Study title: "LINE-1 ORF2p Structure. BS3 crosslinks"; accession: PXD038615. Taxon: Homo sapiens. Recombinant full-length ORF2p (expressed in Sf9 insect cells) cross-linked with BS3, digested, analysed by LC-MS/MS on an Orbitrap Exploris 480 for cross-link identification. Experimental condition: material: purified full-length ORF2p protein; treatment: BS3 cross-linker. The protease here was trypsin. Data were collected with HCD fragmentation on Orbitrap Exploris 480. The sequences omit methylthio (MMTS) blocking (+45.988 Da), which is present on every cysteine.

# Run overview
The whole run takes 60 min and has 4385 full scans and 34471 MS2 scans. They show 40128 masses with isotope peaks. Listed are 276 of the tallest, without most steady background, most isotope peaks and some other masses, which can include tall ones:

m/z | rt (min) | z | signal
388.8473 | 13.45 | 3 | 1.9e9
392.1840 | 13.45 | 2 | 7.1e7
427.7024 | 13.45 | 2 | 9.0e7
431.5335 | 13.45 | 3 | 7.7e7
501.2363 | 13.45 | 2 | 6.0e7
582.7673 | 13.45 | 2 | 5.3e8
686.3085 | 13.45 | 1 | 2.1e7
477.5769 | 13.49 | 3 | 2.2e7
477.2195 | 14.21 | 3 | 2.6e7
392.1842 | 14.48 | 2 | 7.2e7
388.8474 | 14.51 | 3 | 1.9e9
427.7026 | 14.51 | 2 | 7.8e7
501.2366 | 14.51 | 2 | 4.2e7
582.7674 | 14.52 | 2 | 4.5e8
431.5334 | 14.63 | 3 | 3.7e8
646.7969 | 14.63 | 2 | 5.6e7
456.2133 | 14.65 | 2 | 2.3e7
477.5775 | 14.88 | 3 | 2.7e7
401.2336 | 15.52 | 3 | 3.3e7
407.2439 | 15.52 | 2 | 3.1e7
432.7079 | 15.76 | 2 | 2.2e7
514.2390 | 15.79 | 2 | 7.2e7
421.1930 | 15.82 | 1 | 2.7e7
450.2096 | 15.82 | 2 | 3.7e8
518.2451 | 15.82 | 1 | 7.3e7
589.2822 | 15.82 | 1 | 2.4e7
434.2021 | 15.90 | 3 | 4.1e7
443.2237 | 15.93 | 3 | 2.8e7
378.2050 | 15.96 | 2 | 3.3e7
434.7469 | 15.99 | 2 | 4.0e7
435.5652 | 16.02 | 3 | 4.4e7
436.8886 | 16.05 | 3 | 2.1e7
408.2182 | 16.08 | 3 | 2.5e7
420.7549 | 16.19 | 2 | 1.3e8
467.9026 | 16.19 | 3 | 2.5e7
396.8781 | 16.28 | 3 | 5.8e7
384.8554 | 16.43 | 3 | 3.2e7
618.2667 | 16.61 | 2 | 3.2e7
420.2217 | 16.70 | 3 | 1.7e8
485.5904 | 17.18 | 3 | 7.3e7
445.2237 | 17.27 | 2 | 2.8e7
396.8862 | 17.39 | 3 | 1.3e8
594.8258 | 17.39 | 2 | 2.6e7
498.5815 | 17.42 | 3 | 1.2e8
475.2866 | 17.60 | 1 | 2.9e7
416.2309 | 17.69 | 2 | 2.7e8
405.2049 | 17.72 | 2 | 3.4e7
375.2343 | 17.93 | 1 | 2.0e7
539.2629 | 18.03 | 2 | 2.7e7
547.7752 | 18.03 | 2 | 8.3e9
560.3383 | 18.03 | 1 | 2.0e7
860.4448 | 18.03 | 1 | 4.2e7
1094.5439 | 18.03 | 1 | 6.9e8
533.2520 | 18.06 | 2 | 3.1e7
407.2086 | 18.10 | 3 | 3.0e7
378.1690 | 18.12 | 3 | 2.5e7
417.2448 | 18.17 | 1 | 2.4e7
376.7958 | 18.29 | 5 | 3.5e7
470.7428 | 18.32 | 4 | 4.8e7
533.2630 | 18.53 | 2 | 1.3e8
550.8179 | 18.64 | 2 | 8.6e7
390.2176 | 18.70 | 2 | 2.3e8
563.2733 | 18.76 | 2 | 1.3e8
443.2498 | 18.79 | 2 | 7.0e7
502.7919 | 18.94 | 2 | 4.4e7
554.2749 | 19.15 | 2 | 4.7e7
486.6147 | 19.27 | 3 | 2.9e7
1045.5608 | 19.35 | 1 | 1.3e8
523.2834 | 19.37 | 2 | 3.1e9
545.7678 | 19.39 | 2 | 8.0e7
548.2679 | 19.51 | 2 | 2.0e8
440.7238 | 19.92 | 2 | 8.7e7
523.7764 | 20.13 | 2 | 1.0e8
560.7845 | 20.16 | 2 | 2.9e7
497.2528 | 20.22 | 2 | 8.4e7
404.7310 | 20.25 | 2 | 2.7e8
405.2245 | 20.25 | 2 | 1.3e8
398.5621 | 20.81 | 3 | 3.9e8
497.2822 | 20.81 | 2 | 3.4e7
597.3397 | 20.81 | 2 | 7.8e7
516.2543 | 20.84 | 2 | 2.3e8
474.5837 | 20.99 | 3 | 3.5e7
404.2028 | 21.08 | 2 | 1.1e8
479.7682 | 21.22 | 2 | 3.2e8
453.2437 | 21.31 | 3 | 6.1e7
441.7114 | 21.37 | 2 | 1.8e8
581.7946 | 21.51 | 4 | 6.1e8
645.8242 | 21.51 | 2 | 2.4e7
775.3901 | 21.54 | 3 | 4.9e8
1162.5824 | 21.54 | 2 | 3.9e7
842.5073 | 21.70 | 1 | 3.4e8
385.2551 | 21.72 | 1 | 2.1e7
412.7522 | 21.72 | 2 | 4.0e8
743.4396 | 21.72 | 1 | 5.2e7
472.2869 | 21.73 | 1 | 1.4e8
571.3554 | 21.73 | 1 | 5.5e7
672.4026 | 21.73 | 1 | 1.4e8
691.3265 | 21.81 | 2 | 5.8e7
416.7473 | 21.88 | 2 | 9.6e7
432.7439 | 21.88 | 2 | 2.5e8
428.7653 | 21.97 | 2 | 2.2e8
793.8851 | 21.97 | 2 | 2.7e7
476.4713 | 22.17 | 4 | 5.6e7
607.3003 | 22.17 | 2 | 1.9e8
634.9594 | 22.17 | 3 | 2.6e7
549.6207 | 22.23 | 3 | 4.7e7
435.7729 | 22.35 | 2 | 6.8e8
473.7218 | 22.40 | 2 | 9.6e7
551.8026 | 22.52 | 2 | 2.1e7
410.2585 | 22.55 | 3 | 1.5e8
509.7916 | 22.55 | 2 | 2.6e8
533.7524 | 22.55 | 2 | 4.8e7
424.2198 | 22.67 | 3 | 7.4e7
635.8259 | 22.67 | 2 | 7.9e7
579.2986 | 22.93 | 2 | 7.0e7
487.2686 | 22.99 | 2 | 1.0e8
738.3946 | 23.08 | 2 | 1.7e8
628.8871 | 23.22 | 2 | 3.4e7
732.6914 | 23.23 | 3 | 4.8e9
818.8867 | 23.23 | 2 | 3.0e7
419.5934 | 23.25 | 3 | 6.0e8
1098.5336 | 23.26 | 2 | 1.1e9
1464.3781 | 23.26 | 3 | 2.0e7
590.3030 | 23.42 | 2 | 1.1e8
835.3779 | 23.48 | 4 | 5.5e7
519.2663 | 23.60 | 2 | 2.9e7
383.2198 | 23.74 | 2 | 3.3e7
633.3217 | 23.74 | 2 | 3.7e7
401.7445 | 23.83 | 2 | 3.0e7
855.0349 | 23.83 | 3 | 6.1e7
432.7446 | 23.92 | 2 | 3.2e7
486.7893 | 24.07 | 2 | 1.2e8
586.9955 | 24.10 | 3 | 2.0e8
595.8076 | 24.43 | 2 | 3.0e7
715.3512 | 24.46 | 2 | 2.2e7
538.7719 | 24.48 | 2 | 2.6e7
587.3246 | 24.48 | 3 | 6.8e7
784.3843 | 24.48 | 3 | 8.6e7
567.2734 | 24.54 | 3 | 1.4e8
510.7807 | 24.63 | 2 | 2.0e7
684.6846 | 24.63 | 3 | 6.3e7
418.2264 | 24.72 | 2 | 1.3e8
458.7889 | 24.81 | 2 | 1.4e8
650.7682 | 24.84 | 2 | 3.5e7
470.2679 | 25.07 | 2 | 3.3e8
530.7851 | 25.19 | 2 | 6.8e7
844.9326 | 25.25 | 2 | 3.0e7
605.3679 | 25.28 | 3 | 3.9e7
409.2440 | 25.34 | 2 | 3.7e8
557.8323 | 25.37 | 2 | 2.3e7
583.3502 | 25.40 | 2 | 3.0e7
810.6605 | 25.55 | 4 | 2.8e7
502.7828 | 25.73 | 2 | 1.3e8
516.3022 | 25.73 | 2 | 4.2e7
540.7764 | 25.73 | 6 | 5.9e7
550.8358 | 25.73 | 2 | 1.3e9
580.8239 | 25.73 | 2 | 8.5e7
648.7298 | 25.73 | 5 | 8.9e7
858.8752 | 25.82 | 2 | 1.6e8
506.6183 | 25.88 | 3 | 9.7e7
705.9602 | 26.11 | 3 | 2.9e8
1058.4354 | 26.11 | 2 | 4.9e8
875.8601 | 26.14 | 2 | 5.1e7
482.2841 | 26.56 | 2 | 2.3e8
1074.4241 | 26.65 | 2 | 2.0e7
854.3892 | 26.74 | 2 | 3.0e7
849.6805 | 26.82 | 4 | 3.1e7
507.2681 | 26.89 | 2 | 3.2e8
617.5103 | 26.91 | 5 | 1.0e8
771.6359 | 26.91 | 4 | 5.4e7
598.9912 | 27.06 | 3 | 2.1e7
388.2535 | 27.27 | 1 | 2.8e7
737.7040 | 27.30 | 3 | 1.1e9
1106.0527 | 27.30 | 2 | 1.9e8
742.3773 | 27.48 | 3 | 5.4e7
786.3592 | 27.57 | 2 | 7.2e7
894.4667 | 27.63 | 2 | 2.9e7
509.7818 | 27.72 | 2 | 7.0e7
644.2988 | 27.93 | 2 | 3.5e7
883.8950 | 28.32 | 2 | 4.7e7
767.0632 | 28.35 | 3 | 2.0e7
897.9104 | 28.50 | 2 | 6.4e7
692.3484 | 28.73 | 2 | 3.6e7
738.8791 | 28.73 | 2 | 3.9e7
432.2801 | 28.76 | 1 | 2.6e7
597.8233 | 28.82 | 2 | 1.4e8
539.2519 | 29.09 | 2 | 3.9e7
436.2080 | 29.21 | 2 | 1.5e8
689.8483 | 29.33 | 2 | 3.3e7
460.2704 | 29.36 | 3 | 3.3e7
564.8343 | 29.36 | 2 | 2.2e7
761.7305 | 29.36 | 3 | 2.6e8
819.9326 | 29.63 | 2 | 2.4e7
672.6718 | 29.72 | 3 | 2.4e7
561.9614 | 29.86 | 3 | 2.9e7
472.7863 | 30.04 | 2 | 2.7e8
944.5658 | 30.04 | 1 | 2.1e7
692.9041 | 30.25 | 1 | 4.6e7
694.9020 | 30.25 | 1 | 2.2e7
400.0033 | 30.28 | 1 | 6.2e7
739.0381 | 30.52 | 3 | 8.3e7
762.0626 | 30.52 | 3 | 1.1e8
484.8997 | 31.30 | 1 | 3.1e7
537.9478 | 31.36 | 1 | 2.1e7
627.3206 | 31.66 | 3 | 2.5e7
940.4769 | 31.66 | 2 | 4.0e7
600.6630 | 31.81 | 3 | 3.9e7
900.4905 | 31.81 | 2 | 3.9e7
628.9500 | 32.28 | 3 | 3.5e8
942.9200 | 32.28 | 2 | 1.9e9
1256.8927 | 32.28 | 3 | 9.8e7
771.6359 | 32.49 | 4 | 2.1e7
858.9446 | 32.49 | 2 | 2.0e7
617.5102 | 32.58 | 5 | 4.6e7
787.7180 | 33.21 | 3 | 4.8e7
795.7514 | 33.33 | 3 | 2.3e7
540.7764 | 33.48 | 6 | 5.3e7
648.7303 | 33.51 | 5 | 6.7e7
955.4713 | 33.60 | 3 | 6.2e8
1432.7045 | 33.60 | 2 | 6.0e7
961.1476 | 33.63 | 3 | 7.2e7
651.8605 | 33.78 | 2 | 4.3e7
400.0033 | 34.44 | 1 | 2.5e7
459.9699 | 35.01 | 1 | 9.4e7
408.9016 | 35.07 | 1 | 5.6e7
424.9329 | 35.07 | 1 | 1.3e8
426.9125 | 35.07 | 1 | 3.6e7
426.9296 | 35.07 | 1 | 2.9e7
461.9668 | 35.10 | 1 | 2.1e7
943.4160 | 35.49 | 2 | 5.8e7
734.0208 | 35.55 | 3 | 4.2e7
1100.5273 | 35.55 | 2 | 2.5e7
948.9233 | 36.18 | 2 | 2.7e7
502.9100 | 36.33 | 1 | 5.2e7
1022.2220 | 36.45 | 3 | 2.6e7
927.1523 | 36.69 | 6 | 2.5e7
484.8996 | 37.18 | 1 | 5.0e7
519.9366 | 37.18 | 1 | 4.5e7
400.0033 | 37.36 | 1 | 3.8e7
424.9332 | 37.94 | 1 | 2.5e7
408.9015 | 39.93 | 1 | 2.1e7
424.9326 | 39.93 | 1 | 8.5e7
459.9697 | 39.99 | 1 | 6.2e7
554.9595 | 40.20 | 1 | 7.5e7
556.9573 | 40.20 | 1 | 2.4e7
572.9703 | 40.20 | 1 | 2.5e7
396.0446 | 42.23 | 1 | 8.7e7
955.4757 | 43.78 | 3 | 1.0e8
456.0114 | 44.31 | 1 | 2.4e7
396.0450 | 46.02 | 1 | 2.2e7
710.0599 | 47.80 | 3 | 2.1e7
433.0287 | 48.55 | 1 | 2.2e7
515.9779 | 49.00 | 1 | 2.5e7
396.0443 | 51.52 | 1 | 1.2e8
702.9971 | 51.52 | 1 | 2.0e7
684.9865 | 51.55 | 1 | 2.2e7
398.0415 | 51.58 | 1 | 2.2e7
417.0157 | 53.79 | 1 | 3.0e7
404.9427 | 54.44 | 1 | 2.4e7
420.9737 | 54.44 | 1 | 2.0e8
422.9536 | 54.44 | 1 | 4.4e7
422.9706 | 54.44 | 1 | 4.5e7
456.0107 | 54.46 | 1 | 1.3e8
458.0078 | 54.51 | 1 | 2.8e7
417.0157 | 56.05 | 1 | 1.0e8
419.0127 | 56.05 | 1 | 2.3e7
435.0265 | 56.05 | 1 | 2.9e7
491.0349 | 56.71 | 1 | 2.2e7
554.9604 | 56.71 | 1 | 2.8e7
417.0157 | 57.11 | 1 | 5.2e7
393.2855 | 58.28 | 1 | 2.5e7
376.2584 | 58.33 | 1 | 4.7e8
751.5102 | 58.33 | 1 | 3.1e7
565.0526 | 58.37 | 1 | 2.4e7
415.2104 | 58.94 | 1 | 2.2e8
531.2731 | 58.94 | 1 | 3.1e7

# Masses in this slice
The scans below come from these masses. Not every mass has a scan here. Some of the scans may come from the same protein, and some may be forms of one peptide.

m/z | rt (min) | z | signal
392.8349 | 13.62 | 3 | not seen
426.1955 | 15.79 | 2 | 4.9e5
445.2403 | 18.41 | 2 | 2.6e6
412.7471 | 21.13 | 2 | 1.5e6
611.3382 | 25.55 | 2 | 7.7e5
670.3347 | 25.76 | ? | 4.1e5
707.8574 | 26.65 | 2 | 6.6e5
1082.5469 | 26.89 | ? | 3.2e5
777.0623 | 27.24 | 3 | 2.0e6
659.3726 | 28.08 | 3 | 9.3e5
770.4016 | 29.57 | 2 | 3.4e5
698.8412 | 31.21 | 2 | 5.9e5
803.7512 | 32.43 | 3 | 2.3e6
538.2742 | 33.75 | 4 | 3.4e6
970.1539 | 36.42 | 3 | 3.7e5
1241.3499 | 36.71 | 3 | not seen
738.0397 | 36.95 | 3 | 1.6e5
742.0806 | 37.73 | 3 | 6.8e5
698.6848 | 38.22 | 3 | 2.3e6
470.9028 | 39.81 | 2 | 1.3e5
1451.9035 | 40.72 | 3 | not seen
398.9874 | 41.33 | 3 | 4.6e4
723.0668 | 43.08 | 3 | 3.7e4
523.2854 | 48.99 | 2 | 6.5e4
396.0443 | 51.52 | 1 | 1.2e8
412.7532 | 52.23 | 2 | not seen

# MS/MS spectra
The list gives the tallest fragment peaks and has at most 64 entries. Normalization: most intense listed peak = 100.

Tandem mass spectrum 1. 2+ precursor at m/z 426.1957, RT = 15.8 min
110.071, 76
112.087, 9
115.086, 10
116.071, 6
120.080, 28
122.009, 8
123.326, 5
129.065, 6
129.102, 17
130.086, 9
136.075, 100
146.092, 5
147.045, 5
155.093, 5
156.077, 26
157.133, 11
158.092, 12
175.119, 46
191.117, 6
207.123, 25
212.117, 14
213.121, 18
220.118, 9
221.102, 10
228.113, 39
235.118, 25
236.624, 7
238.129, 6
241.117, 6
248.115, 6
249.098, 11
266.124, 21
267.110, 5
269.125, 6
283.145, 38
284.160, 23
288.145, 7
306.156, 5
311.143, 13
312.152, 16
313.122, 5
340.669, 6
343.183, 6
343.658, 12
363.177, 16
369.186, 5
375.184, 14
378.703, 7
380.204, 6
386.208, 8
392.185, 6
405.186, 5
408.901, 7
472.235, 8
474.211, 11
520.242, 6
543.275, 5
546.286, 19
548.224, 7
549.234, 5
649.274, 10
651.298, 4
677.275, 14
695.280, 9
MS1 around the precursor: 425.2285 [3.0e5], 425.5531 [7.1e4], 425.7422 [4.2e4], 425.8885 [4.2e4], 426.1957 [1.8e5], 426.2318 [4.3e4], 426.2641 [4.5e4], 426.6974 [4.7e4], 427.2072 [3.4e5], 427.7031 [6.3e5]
Assignments: nothing assigned
Top candidate: unknown

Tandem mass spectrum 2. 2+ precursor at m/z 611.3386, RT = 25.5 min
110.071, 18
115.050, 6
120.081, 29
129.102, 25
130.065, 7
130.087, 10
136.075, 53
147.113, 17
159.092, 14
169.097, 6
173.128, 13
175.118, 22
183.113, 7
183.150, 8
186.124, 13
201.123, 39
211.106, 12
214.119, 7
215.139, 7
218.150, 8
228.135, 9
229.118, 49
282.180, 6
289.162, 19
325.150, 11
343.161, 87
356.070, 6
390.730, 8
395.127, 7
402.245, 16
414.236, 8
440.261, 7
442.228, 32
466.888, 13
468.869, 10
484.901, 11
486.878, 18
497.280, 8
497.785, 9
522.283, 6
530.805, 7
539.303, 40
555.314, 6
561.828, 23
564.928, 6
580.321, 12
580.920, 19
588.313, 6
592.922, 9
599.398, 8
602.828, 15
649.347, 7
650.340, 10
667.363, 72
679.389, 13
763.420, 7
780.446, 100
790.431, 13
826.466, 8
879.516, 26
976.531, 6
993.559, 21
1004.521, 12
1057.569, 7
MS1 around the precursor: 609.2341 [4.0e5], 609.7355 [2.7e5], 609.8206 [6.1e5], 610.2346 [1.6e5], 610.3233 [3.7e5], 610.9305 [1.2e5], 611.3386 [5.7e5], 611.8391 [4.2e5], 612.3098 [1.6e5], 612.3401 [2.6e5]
Assignments: nothing assigned
Top candidate: unknown

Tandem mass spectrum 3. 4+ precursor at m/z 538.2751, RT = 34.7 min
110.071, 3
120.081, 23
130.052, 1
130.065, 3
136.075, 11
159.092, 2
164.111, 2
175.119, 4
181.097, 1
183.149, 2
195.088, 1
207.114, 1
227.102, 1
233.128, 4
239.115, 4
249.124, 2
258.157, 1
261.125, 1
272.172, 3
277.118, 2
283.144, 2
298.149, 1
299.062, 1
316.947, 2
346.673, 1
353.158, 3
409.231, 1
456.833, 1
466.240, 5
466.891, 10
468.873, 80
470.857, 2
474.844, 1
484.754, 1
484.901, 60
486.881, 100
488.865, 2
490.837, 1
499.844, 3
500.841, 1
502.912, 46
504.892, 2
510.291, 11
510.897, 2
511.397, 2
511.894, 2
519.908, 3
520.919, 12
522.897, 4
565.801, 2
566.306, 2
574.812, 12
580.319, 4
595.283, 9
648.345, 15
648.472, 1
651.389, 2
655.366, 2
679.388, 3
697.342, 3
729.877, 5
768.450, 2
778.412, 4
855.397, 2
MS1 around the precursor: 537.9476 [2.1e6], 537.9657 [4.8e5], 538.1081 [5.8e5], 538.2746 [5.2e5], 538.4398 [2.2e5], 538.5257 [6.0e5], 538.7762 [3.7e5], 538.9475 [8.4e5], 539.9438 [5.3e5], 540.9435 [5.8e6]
Assignments: 175.119 y1 +R | 510.291 y8²⁺ | 574.812 y9²⁺ +E | 648.345 y10²⁺ +F | 729.877 y11²⁺ +Y | 778.412 y12²⁺ +P | 239.115 b2 +TH | 353.158 b3 +N | 466.240 b4 +L | 595.283 b5 +E | 298.149 b5²⁺ | 346.673 b6²⁺ +P | 855.397 b7 +Y | 655.366 y5-NH3 | 768.450 y6-NH3 | 565.801 y9-H2O²⁺ | 566.306 y9-NH3²⁺ | 110.071 imm(H) | 120.081 imm(F) | 136.075 imm(Y)
Top candidate: THNLEPYFESFINNLRR
Reliability: 99%

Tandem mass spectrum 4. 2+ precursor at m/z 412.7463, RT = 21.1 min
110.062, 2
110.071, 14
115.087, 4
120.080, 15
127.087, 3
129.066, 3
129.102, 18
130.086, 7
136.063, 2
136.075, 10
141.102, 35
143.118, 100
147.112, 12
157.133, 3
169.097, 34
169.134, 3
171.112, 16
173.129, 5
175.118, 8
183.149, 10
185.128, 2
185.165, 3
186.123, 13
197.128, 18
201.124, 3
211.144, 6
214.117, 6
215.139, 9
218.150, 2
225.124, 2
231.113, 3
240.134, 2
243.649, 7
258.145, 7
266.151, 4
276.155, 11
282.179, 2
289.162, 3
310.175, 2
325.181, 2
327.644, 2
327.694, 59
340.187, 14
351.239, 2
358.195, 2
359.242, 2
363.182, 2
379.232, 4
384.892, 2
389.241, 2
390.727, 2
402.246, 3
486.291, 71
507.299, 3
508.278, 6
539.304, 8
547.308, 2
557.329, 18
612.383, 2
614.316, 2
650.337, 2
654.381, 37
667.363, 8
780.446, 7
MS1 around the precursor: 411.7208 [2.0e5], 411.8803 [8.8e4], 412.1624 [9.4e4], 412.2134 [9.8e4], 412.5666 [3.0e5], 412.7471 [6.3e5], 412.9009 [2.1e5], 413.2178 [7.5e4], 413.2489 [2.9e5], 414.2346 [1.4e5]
Assignments: 147.112 y1 +K | 276.155 y2 +E | 389.241 y3 +I | 486.291 y4 +P | 243.649 y4²⁺ | 557.329 y5 +A | 654.381 y6 +P | 327.694 y6²⁺ | 171.112 b2 +GL | 129.102 y1-H2O | 130.086 y1-NH3 | 258.145 y2-H2O | 143.118 a2 | 141.102 int PA-CO | 169.097 int PA | 183.149 int LP-CO | 211.144 int LP | 266.151 int PAP | 282.179 int LPA | 340.187 int PIE | 379.232 int LPAP | 508.278 int PAPIE
Top candidate: GLPAPIEK
Reliability: 45%
Runners-up: GLPAPLEK (45%)
The sequence fits with Ile and with Leu.

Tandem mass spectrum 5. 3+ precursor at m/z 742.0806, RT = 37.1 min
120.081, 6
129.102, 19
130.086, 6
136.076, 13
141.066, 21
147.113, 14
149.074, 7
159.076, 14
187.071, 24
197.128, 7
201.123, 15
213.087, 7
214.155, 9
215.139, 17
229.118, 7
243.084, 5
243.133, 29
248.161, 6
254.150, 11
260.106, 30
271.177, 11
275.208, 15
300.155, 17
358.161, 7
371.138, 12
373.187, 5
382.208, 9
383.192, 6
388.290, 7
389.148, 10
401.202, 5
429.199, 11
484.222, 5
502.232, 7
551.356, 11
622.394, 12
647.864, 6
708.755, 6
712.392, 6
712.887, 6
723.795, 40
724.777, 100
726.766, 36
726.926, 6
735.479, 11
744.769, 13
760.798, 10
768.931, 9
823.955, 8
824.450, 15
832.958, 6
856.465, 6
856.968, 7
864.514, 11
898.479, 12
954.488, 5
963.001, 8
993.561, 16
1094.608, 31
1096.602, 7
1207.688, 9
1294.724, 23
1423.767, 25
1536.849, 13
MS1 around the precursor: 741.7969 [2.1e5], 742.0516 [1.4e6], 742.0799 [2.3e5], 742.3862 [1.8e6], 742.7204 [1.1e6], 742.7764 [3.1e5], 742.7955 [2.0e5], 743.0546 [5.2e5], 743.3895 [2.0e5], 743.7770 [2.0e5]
Assignments: nothing assigned
Top candidate: unknown
Part of the spectrum fits: ADLEMQIESLTEELAYLKK, 3+, precursor 742.05. Ions: 147.113 y1 | 187.071 b2 | 275.208 y2 | 300.155 b3 | 388.290 y3 | 429.199 b4 | 551.356 y4 | 622.394 y5 | 735.479 y6 | 864.514 y7 | 993.561 y8 | 1094.608 y9 | 1207.688 y10 | 1294.724 y11 | 1423.767 y12 | 1536.849 y13

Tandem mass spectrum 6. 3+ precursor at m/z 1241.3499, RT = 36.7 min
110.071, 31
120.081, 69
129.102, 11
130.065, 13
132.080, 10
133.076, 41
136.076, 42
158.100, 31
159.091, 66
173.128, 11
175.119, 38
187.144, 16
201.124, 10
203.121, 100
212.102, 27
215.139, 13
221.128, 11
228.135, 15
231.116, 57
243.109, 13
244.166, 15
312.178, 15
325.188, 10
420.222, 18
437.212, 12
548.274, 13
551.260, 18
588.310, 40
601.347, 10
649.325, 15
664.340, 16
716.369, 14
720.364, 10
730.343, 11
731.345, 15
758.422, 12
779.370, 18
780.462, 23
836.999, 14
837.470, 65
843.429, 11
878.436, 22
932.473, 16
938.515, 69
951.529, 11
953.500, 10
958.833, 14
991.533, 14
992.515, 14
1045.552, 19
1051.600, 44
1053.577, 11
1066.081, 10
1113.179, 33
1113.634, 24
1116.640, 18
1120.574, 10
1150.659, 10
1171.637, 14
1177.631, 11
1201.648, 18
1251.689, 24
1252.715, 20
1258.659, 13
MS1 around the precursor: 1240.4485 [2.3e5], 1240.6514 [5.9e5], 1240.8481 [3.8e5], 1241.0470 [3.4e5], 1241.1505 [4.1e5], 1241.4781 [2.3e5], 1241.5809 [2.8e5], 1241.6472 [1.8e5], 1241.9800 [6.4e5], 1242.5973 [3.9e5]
Assignments: 175.119 y1 +R | 1051.600 y19²⁺ | 951.529 b8-H2O | 110.071 imm(H) | 120.081 imm(F) | 159.091 imm(W)
Top candidate: MWPSQLLIFM(ox)MLLAPIIHAFSRAPIPMAVVRR
Reliability: 30%
Runners-up: GHFSISIPVKSDIAPVARLLIYAVLPTGDVIGDSAK via the M+2 peak (15%)
Different peptides fit this precursor.

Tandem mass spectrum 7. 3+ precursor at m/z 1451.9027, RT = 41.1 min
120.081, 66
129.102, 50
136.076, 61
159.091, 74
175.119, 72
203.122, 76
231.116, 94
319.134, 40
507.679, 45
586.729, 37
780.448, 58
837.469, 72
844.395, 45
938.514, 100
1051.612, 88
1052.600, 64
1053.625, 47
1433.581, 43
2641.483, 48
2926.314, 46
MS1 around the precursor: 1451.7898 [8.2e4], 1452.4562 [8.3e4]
Assignments: nothing assigned
Top candidate: unassigned

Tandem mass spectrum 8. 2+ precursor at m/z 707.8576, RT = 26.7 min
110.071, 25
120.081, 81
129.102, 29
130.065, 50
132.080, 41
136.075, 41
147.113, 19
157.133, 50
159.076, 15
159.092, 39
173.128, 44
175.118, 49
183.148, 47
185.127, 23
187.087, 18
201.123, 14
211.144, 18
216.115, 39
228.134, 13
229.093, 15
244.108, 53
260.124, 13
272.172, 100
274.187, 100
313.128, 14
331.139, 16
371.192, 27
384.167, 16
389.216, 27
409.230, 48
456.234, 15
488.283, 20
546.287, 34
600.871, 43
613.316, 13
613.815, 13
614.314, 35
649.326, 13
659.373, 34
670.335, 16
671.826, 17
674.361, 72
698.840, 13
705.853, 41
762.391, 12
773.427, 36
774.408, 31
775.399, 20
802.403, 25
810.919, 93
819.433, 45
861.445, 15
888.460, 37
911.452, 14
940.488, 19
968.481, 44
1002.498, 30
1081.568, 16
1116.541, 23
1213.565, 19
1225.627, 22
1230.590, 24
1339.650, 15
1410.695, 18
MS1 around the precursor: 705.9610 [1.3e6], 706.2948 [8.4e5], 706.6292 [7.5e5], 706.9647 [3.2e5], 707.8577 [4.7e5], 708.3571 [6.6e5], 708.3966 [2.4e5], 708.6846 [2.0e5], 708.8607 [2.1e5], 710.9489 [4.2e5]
Assignments: nothing assigned
Top candidate: no reliable match

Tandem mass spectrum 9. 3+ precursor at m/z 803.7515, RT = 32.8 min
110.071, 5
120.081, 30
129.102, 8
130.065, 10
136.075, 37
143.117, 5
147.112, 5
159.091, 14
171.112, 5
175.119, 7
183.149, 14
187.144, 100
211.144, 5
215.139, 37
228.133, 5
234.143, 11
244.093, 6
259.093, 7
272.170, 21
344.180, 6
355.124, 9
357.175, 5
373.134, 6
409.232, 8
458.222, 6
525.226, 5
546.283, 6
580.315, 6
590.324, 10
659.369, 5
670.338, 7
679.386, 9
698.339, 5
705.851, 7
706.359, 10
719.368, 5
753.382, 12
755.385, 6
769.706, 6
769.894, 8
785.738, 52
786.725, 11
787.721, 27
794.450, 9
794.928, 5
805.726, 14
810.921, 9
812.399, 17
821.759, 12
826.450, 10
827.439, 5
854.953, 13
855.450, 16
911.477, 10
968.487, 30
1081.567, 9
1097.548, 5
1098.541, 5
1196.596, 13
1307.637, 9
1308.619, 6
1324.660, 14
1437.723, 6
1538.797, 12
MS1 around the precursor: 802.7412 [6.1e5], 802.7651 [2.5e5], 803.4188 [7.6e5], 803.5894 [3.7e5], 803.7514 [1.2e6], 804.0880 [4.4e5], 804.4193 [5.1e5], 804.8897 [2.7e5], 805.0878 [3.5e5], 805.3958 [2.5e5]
Assignments: nothing assigned
Top candidate: not identified
Part of the spectrum fits: TLEENLGITIQDIGVGKDFMSK, 3+, precursor 803.41. Ions: 147.112 y1 | 215.139 b2 | 234.143 y2 | 344.180 b3 | 812.399 y7 | 968.487 y9 | 1081.567 y10 | 1196.596 y11 | 1324.660 y12 | 1538.797 y14

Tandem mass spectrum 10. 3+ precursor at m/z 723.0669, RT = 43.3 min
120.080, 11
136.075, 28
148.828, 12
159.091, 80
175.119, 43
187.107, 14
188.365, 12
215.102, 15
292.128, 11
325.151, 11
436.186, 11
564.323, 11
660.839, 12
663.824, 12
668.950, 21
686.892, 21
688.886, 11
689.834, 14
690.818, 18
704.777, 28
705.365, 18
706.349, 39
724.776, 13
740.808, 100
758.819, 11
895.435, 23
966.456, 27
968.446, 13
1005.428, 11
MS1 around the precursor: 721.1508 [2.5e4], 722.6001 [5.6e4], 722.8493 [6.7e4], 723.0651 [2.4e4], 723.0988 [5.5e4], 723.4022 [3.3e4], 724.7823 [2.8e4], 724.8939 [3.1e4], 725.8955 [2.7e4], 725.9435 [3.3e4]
Assignments: nothing assigned
Top candidate: no confident match

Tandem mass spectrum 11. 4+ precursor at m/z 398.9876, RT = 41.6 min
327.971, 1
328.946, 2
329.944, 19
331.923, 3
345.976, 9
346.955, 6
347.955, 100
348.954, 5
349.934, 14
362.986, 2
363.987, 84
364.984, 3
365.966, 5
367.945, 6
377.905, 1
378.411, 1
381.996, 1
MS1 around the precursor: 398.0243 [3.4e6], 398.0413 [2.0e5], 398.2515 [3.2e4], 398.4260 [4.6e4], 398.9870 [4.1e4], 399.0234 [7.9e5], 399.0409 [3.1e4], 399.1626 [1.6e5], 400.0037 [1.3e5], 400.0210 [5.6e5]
Assignments: nothing assigned
Top candidate: unassigned

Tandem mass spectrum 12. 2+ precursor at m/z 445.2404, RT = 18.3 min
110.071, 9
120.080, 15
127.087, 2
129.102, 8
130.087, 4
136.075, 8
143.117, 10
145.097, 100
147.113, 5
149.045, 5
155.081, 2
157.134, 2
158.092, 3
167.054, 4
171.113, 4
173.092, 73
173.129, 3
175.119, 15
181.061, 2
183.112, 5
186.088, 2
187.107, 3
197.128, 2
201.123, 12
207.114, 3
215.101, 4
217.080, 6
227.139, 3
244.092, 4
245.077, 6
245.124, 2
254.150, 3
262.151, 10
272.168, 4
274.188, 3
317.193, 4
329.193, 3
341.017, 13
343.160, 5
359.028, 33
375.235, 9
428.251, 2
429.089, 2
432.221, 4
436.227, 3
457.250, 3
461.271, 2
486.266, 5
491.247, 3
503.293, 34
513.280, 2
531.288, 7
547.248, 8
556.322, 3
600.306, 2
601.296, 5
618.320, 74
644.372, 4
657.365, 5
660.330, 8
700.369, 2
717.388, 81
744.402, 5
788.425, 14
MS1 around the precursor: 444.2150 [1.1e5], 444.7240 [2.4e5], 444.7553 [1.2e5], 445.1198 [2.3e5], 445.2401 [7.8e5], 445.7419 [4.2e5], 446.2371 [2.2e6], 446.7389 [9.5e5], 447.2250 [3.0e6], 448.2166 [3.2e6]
Assignments: 175.119 y1 +R | 262.151 y2 +S | 618.320 y6 | 531.288 b6 | 158.092 y1-NH3 | 245.124 y2-NH3 | 600.306 y6-H2O | 601.296 y6-NH3 | 254.150 b3-H2O | 436.227 p-H2O²⁺
Top candidate: ASLTGTPSR
Reliability: 60%
Runners-up: AVSEQLSR (10%)
Different peptides fit this precursor.
Another precursor seems to contribute: FSTVQGPR, 2+, precursor 446.24. Ions: 329.193 y3 | 457.250 y4 | 556.322 y5 | 657.365 y6 | 744.402 y7

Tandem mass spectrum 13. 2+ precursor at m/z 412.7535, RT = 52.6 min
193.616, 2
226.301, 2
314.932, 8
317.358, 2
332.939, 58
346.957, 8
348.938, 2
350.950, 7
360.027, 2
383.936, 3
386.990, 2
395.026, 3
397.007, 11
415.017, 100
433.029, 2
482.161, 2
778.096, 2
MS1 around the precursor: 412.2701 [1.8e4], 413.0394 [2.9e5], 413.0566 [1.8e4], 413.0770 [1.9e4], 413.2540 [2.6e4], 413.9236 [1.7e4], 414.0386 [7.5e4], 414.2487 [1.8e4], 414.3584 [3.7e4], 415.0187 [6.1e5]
Assignments: nothing assigned
Top candidate: none found

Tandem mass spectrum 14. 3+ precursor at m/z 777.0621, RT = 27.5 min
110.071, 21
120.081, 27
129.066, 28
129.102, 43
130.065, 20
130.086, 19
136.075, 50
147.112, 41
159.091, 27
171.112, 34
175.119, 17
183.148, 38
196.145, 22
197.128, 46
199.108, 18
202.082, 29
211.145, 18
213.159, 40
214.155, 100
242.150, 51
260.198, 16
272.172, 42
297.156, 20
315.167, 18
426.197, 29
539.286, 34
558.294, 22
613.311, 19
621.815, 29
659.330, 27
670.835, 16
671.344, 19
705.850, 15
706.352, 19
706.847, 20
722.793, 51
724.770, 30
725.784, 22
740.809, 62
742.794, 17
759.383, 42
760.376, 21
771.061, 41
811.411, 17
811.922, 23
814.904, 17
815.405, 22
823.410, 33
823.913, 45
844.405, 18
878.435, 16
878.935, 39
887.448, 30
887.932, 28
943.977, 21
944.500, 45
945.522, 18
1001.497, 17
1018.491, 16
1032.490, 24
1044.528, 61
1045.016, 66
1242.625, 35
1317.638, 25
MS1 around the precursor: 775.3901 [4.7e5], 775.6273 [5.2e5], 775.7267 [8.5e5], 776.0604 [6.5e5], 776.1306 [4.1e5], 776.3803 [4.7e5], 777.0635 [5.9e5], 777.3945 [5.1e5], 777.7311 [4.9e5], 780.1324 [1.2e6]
Assignments: 147.112 y1 +K | 260.198 y2 +L | 1044.528 y9 | 558.294 y10²⁺ +A | 1317.638 y12 +SD | 659.330 y12²⁺ | 759.383 y14²⁺ +SI | 823.410 y15²⁺ +Q | 887.448 y16²⁺ +Q | 943.977 y17²⁺ +L | 242.150 b2 +QI | 878.435 b16²⁺ | 129.102 y1-H2O | 130.086 y1-NH3 | 814.904 y15-NH3²⁺ | 878.935 y16-NH3²⁺ | 426.197 b4-NH3 | 539.286 b5-NH3 | 214.155 a2 | 771.061 p-H2O³⁺ | 297.156 int ISN-H2O | 315.167 int ISN | 815.405 y15-NH3²⁺ iso1 | 823.913 y15²⁺ iso1
Top candidate: QISNLQQSISDAEQRGENALK
Reliability: 99%

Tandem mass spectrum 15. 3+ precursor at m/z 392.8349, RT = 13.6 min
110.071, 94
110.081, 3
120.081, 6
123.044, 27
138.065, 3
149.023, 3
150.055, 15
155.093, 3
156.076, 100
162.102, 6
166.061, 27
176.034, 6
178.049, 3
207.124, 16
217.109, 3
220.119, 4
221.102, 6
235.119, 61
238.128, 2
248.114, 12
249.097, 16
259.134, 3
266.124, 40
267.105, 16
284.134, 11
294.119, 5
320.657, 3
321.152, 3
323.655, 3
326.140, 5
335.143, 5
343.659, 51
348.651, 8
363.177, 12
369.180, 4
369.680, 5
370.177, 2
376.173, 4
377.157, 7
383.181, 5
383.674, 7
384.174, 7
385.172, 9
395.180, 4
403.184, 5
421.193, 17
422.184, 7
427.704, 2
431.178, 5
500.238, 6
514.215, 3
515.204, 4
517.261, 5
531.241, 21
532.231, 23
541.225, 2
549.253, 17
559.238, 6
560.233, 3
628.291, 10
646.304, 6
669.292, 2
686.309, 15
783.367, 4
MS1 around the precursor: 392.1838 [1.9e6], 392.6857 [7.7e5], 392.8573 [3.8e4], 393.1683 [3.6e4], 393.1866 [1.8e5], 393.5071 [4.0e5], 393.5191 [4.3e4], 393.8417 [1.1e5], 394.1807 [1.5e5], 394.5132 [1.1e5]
Assignments: nothing assigned
Top candidate: not identified

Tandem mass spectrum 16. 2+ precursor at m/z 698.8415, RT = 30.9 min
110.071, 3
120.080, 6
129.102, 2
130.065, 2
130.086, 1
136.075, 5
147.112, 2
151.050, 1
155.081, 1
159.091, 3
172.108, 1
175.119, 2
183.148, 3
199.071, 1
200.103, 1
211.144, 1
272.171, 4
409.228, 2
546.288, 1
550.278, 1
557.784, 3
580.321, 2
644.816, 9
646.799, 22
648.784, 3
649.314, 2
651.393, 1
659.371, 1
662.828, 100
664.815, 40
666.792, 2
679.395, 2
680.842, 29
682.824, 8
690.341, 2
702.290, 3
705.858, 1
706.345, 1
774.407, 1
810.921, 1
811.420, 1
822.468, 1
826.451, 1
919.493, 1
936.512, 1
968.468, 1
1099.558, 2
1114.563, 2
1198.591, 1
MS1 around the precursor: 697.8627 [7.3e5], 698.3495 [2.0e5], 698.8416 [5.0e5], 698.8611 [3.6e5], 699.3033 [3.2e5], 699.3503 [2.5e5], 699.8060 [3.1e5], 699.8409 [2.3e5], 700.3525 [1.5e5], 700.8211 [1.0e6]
Assignments: nothing assigned
Top candidate: unassigned

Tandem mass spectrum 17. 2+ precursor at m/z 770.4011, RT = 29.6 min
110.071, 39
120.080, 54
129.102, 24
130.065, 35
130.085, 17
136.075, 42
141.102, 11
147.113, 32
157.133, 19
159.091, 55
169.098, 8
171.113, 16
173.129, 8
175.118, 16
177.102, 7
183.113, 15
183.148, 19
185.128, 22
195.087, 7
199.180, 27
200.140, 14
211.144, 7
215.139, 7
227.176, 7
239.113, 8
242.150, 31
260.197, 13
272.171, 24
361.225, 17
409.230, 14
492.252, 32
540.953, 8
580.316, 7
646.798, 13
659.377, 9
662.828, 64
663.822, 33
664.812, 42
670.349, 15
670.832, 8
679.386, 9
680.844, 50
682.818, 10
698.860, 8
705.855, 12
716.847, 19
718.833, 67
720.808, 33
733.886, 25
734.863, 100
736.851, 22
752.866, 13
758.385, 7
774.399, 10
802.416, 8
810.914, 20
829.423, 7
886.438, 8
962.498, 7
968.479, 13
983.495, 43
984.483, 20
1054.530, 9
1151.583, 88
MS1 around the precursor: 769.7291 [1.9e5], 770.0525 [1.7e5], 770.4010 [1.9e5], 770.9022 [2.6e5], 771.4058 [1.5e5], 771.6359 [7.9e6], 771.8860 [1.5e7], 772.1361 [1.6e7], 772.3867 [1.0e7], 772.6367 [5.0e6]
Assignments: nothing assigned
Top candidate: no confident match

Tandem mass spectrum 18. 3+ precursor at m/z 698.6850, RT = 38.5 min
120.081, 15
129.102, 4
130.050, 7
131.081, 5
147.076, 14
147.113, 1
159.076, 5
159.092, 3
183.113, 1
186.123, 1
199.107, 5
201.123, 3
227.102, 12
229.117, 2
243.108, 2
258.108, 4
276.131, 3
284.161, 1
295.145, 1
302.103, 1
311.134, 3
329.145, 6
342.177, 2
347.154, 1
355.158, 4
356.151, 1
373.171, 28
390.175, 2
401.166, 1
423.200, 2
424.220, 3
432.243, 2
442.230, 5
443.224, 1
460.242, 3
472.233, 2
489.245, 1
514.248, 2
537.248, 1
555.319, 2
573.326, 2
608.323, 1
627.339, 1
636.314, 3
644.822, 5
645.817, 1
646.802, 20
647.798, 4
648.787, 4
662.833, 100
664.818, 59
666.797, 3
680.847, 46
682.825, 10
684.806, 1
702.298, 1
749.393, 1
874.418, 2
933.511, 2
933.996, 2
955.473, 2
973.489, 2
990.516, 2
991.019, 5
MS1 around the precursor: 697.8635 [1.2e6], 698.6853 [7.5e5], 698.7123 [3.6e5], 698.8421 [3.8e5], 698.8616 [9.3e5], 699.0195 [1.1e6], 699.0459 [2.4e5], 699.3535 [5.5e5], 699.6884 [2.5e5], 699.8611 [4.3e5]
Assignments: nothing assigned
Top candidate: none found

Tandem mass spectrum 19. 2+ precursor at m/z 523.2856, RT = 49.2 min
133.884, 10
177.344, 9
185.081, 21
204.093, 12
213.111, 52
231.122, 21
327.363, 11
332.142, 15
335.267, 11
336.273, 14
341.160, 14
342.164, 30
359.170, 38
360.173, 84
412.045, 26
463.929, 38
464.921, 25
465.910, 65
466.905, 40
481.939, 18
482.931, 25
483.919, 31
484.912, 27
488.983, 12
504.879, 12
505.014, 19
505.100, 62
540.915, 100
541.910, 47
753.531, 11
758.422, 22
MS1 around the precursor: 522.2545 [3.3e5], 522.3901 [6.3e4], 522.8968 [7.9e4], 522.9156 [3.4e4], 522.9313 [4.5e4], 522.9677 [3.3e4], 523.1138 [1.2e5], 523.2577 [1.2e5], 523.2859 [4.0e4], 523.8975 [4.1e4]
Assignments: nothing assigned
Top candidate: unknown

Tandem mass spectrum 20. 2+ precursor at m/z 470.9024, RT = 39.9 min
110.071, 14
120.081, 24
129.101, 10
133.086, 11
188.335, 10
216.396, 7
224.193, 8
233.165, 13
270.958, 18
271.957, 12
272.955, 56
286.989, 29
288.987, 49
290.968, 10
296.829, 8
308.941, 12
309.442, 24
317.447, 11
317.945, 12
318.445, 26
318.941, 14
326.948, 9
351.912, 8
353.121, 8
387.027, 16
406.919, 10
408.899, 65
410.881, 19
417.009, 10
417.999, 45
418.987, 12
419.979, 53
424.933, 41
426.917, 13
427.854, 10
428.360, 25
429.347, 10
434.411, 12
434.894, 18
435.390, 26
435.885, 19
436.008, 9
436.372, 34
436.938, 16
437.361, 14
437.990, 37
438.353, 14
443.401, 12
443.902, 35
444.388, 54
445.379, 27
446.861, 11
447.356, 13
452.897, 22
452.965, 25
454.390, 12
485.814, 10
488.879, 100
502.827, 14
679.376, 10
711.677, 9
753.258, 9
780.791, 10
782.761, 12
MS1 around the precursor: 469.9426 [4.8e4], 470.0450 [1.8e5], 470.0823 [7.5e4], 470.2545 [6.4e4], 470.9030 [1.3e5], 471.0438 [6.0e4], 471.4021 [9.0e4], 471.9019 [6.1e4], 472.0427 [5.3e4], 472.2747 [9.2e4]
Assignments: nothing assigned
Top candidate: not identified

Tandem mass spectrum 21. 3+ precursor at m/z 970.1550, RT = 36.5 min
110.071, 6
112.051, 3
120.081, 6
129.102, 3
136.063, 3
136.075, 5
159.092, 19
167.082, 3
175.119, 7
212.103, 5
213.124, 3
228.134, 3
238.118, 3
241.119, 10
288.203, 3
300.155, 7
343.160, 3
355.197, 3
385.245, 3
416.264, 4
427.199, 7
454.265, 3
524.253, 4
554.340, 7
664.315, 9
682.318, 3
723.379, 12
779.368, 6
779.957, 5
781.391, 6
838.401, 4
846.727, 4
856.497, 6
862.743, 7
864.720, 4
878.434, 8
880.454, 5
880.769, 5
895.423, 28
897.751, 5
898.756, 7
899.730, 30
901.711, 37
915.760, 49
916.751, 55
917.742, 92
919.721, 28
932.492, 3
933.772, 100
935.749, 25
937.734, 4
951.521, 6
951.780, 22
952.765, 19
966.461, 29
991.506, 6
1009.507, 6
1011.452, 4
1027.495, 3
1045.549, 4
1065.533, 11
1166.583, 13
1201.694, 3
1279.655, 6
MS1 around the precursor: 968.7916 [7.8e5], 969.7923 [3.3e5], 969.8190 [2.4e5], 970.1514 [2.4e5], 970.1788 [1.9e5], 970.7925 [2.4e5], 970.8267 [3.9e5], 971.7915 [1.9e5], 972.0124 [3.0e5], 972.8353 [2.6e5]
Assignments: nothing assigned
Top candidate: unassigned

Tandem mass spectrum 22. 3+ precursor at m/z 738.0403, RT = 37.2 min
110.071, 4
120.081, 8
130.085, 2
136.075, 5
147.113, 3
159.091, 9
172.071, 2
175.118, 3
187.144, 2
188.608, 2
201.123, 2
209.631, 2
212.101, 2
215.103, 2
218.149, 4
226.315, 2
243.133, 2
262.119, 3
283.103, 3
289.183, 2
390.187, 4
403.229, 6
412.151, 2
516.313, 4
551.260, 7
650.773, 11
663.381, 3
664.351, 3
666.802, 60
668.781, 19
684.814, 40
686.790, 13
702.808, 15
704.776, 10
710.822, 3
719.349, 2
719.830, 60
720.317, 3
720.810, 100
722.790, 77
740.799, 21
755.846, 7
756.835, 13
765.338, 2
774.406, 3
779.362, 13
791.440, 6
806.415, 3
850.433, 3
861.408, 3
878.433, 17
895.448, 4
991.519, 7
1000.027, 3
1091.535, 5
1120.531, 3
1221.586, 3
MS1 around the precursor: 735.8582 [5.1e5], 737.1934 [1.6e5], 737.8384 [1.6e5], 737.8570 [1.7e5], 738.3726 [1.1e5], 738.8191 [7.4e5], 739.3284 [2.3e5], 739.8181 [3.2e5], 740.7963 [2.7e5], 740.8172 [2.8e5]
Assignments: nothing assigned
Top candidate: unidentified

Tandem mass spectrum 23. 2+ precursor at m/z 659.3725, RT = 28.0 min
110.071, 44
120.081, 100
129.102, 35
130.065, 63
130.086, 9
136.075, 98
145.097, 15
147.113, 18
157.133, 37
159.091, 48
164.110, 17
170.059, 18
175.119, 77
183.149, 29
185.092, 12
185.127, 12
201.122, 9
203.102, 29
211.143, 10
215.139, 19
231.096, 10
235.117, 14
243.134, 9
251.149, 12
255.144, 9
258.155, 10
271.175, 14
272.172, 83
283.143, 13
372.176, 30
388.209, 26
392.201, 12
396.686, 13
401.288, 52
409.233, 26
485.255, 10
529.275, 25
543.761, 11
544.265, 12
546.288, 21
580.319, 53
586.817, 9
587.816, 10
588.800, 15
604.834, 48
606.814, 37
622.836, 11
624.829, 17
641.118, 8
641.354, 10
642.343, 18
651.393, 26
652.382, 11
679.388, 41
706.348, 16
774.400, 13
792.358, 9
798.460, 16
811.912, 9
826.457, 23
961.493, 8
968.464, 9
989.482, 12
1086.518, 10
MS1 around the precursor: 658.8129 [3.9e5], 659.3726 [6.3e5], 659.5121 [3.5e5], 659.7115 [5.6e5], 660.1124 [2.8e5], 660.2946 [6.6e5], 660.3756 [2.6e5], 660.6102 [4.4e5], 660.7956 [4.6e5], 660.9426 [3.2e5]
Assignments: nothing assigned
Top candidate: not identified

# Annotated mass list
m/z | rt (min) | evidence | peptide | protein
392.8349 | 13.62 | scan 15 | unknown | -
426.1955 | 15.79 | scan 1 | unknown | -
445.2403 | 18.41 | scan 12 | ASLTGTPSR (uncertain) | -
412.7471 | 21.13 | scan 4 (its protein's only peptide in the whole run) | GLPAPIEK (I or L uncertain) | IGHG2 (or a close relative) (rests on one peptide)
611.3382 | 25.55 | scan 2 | unknown | -
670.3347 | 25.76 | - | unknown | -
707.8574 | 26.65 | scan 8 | unknown | -
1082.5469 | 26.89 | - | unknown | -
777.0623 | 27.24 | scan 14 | QISNLQQSISDAEQRGENALK | KRT1 (or a close relative), a contaminant
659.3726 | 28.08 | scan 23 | unknown | -
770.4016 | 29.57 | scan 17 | unknown | -
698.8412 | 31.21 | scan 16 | unknown | -
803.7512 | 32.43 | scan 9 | unknown | -
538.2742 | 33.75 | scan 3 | THNLEPYFESFINNLRR | KRT1 (or a close relative), a contaminant
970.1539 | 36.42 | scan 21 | unknown | -
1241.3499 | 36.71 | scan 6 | MWPSQLLIFM(ox)MLLAPIIHAFSRAPIPMAVVRR (only a guess) | -
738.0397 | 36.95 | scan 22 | unknown | -
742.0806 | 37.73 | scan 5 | unknown | -
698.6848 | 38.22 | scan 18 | unknown | -
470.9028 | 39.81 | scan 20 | unknown | -
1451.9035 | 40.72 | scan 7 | unknown | -
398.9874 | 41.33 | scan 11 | unknown | -
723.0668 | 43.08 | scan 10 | unknown | -
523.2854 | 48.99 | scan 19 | unknown | -
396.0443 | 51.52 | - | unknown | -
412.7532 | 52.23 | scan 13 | unknown | -

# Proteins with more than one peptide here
- Scans 3 and 14: 2 peptides of Keratin, type II cytoskeletal 1 (KRT1, P04264), a common contaminant. These scans cover residues 224-240 and 418-438 of its 644 residues.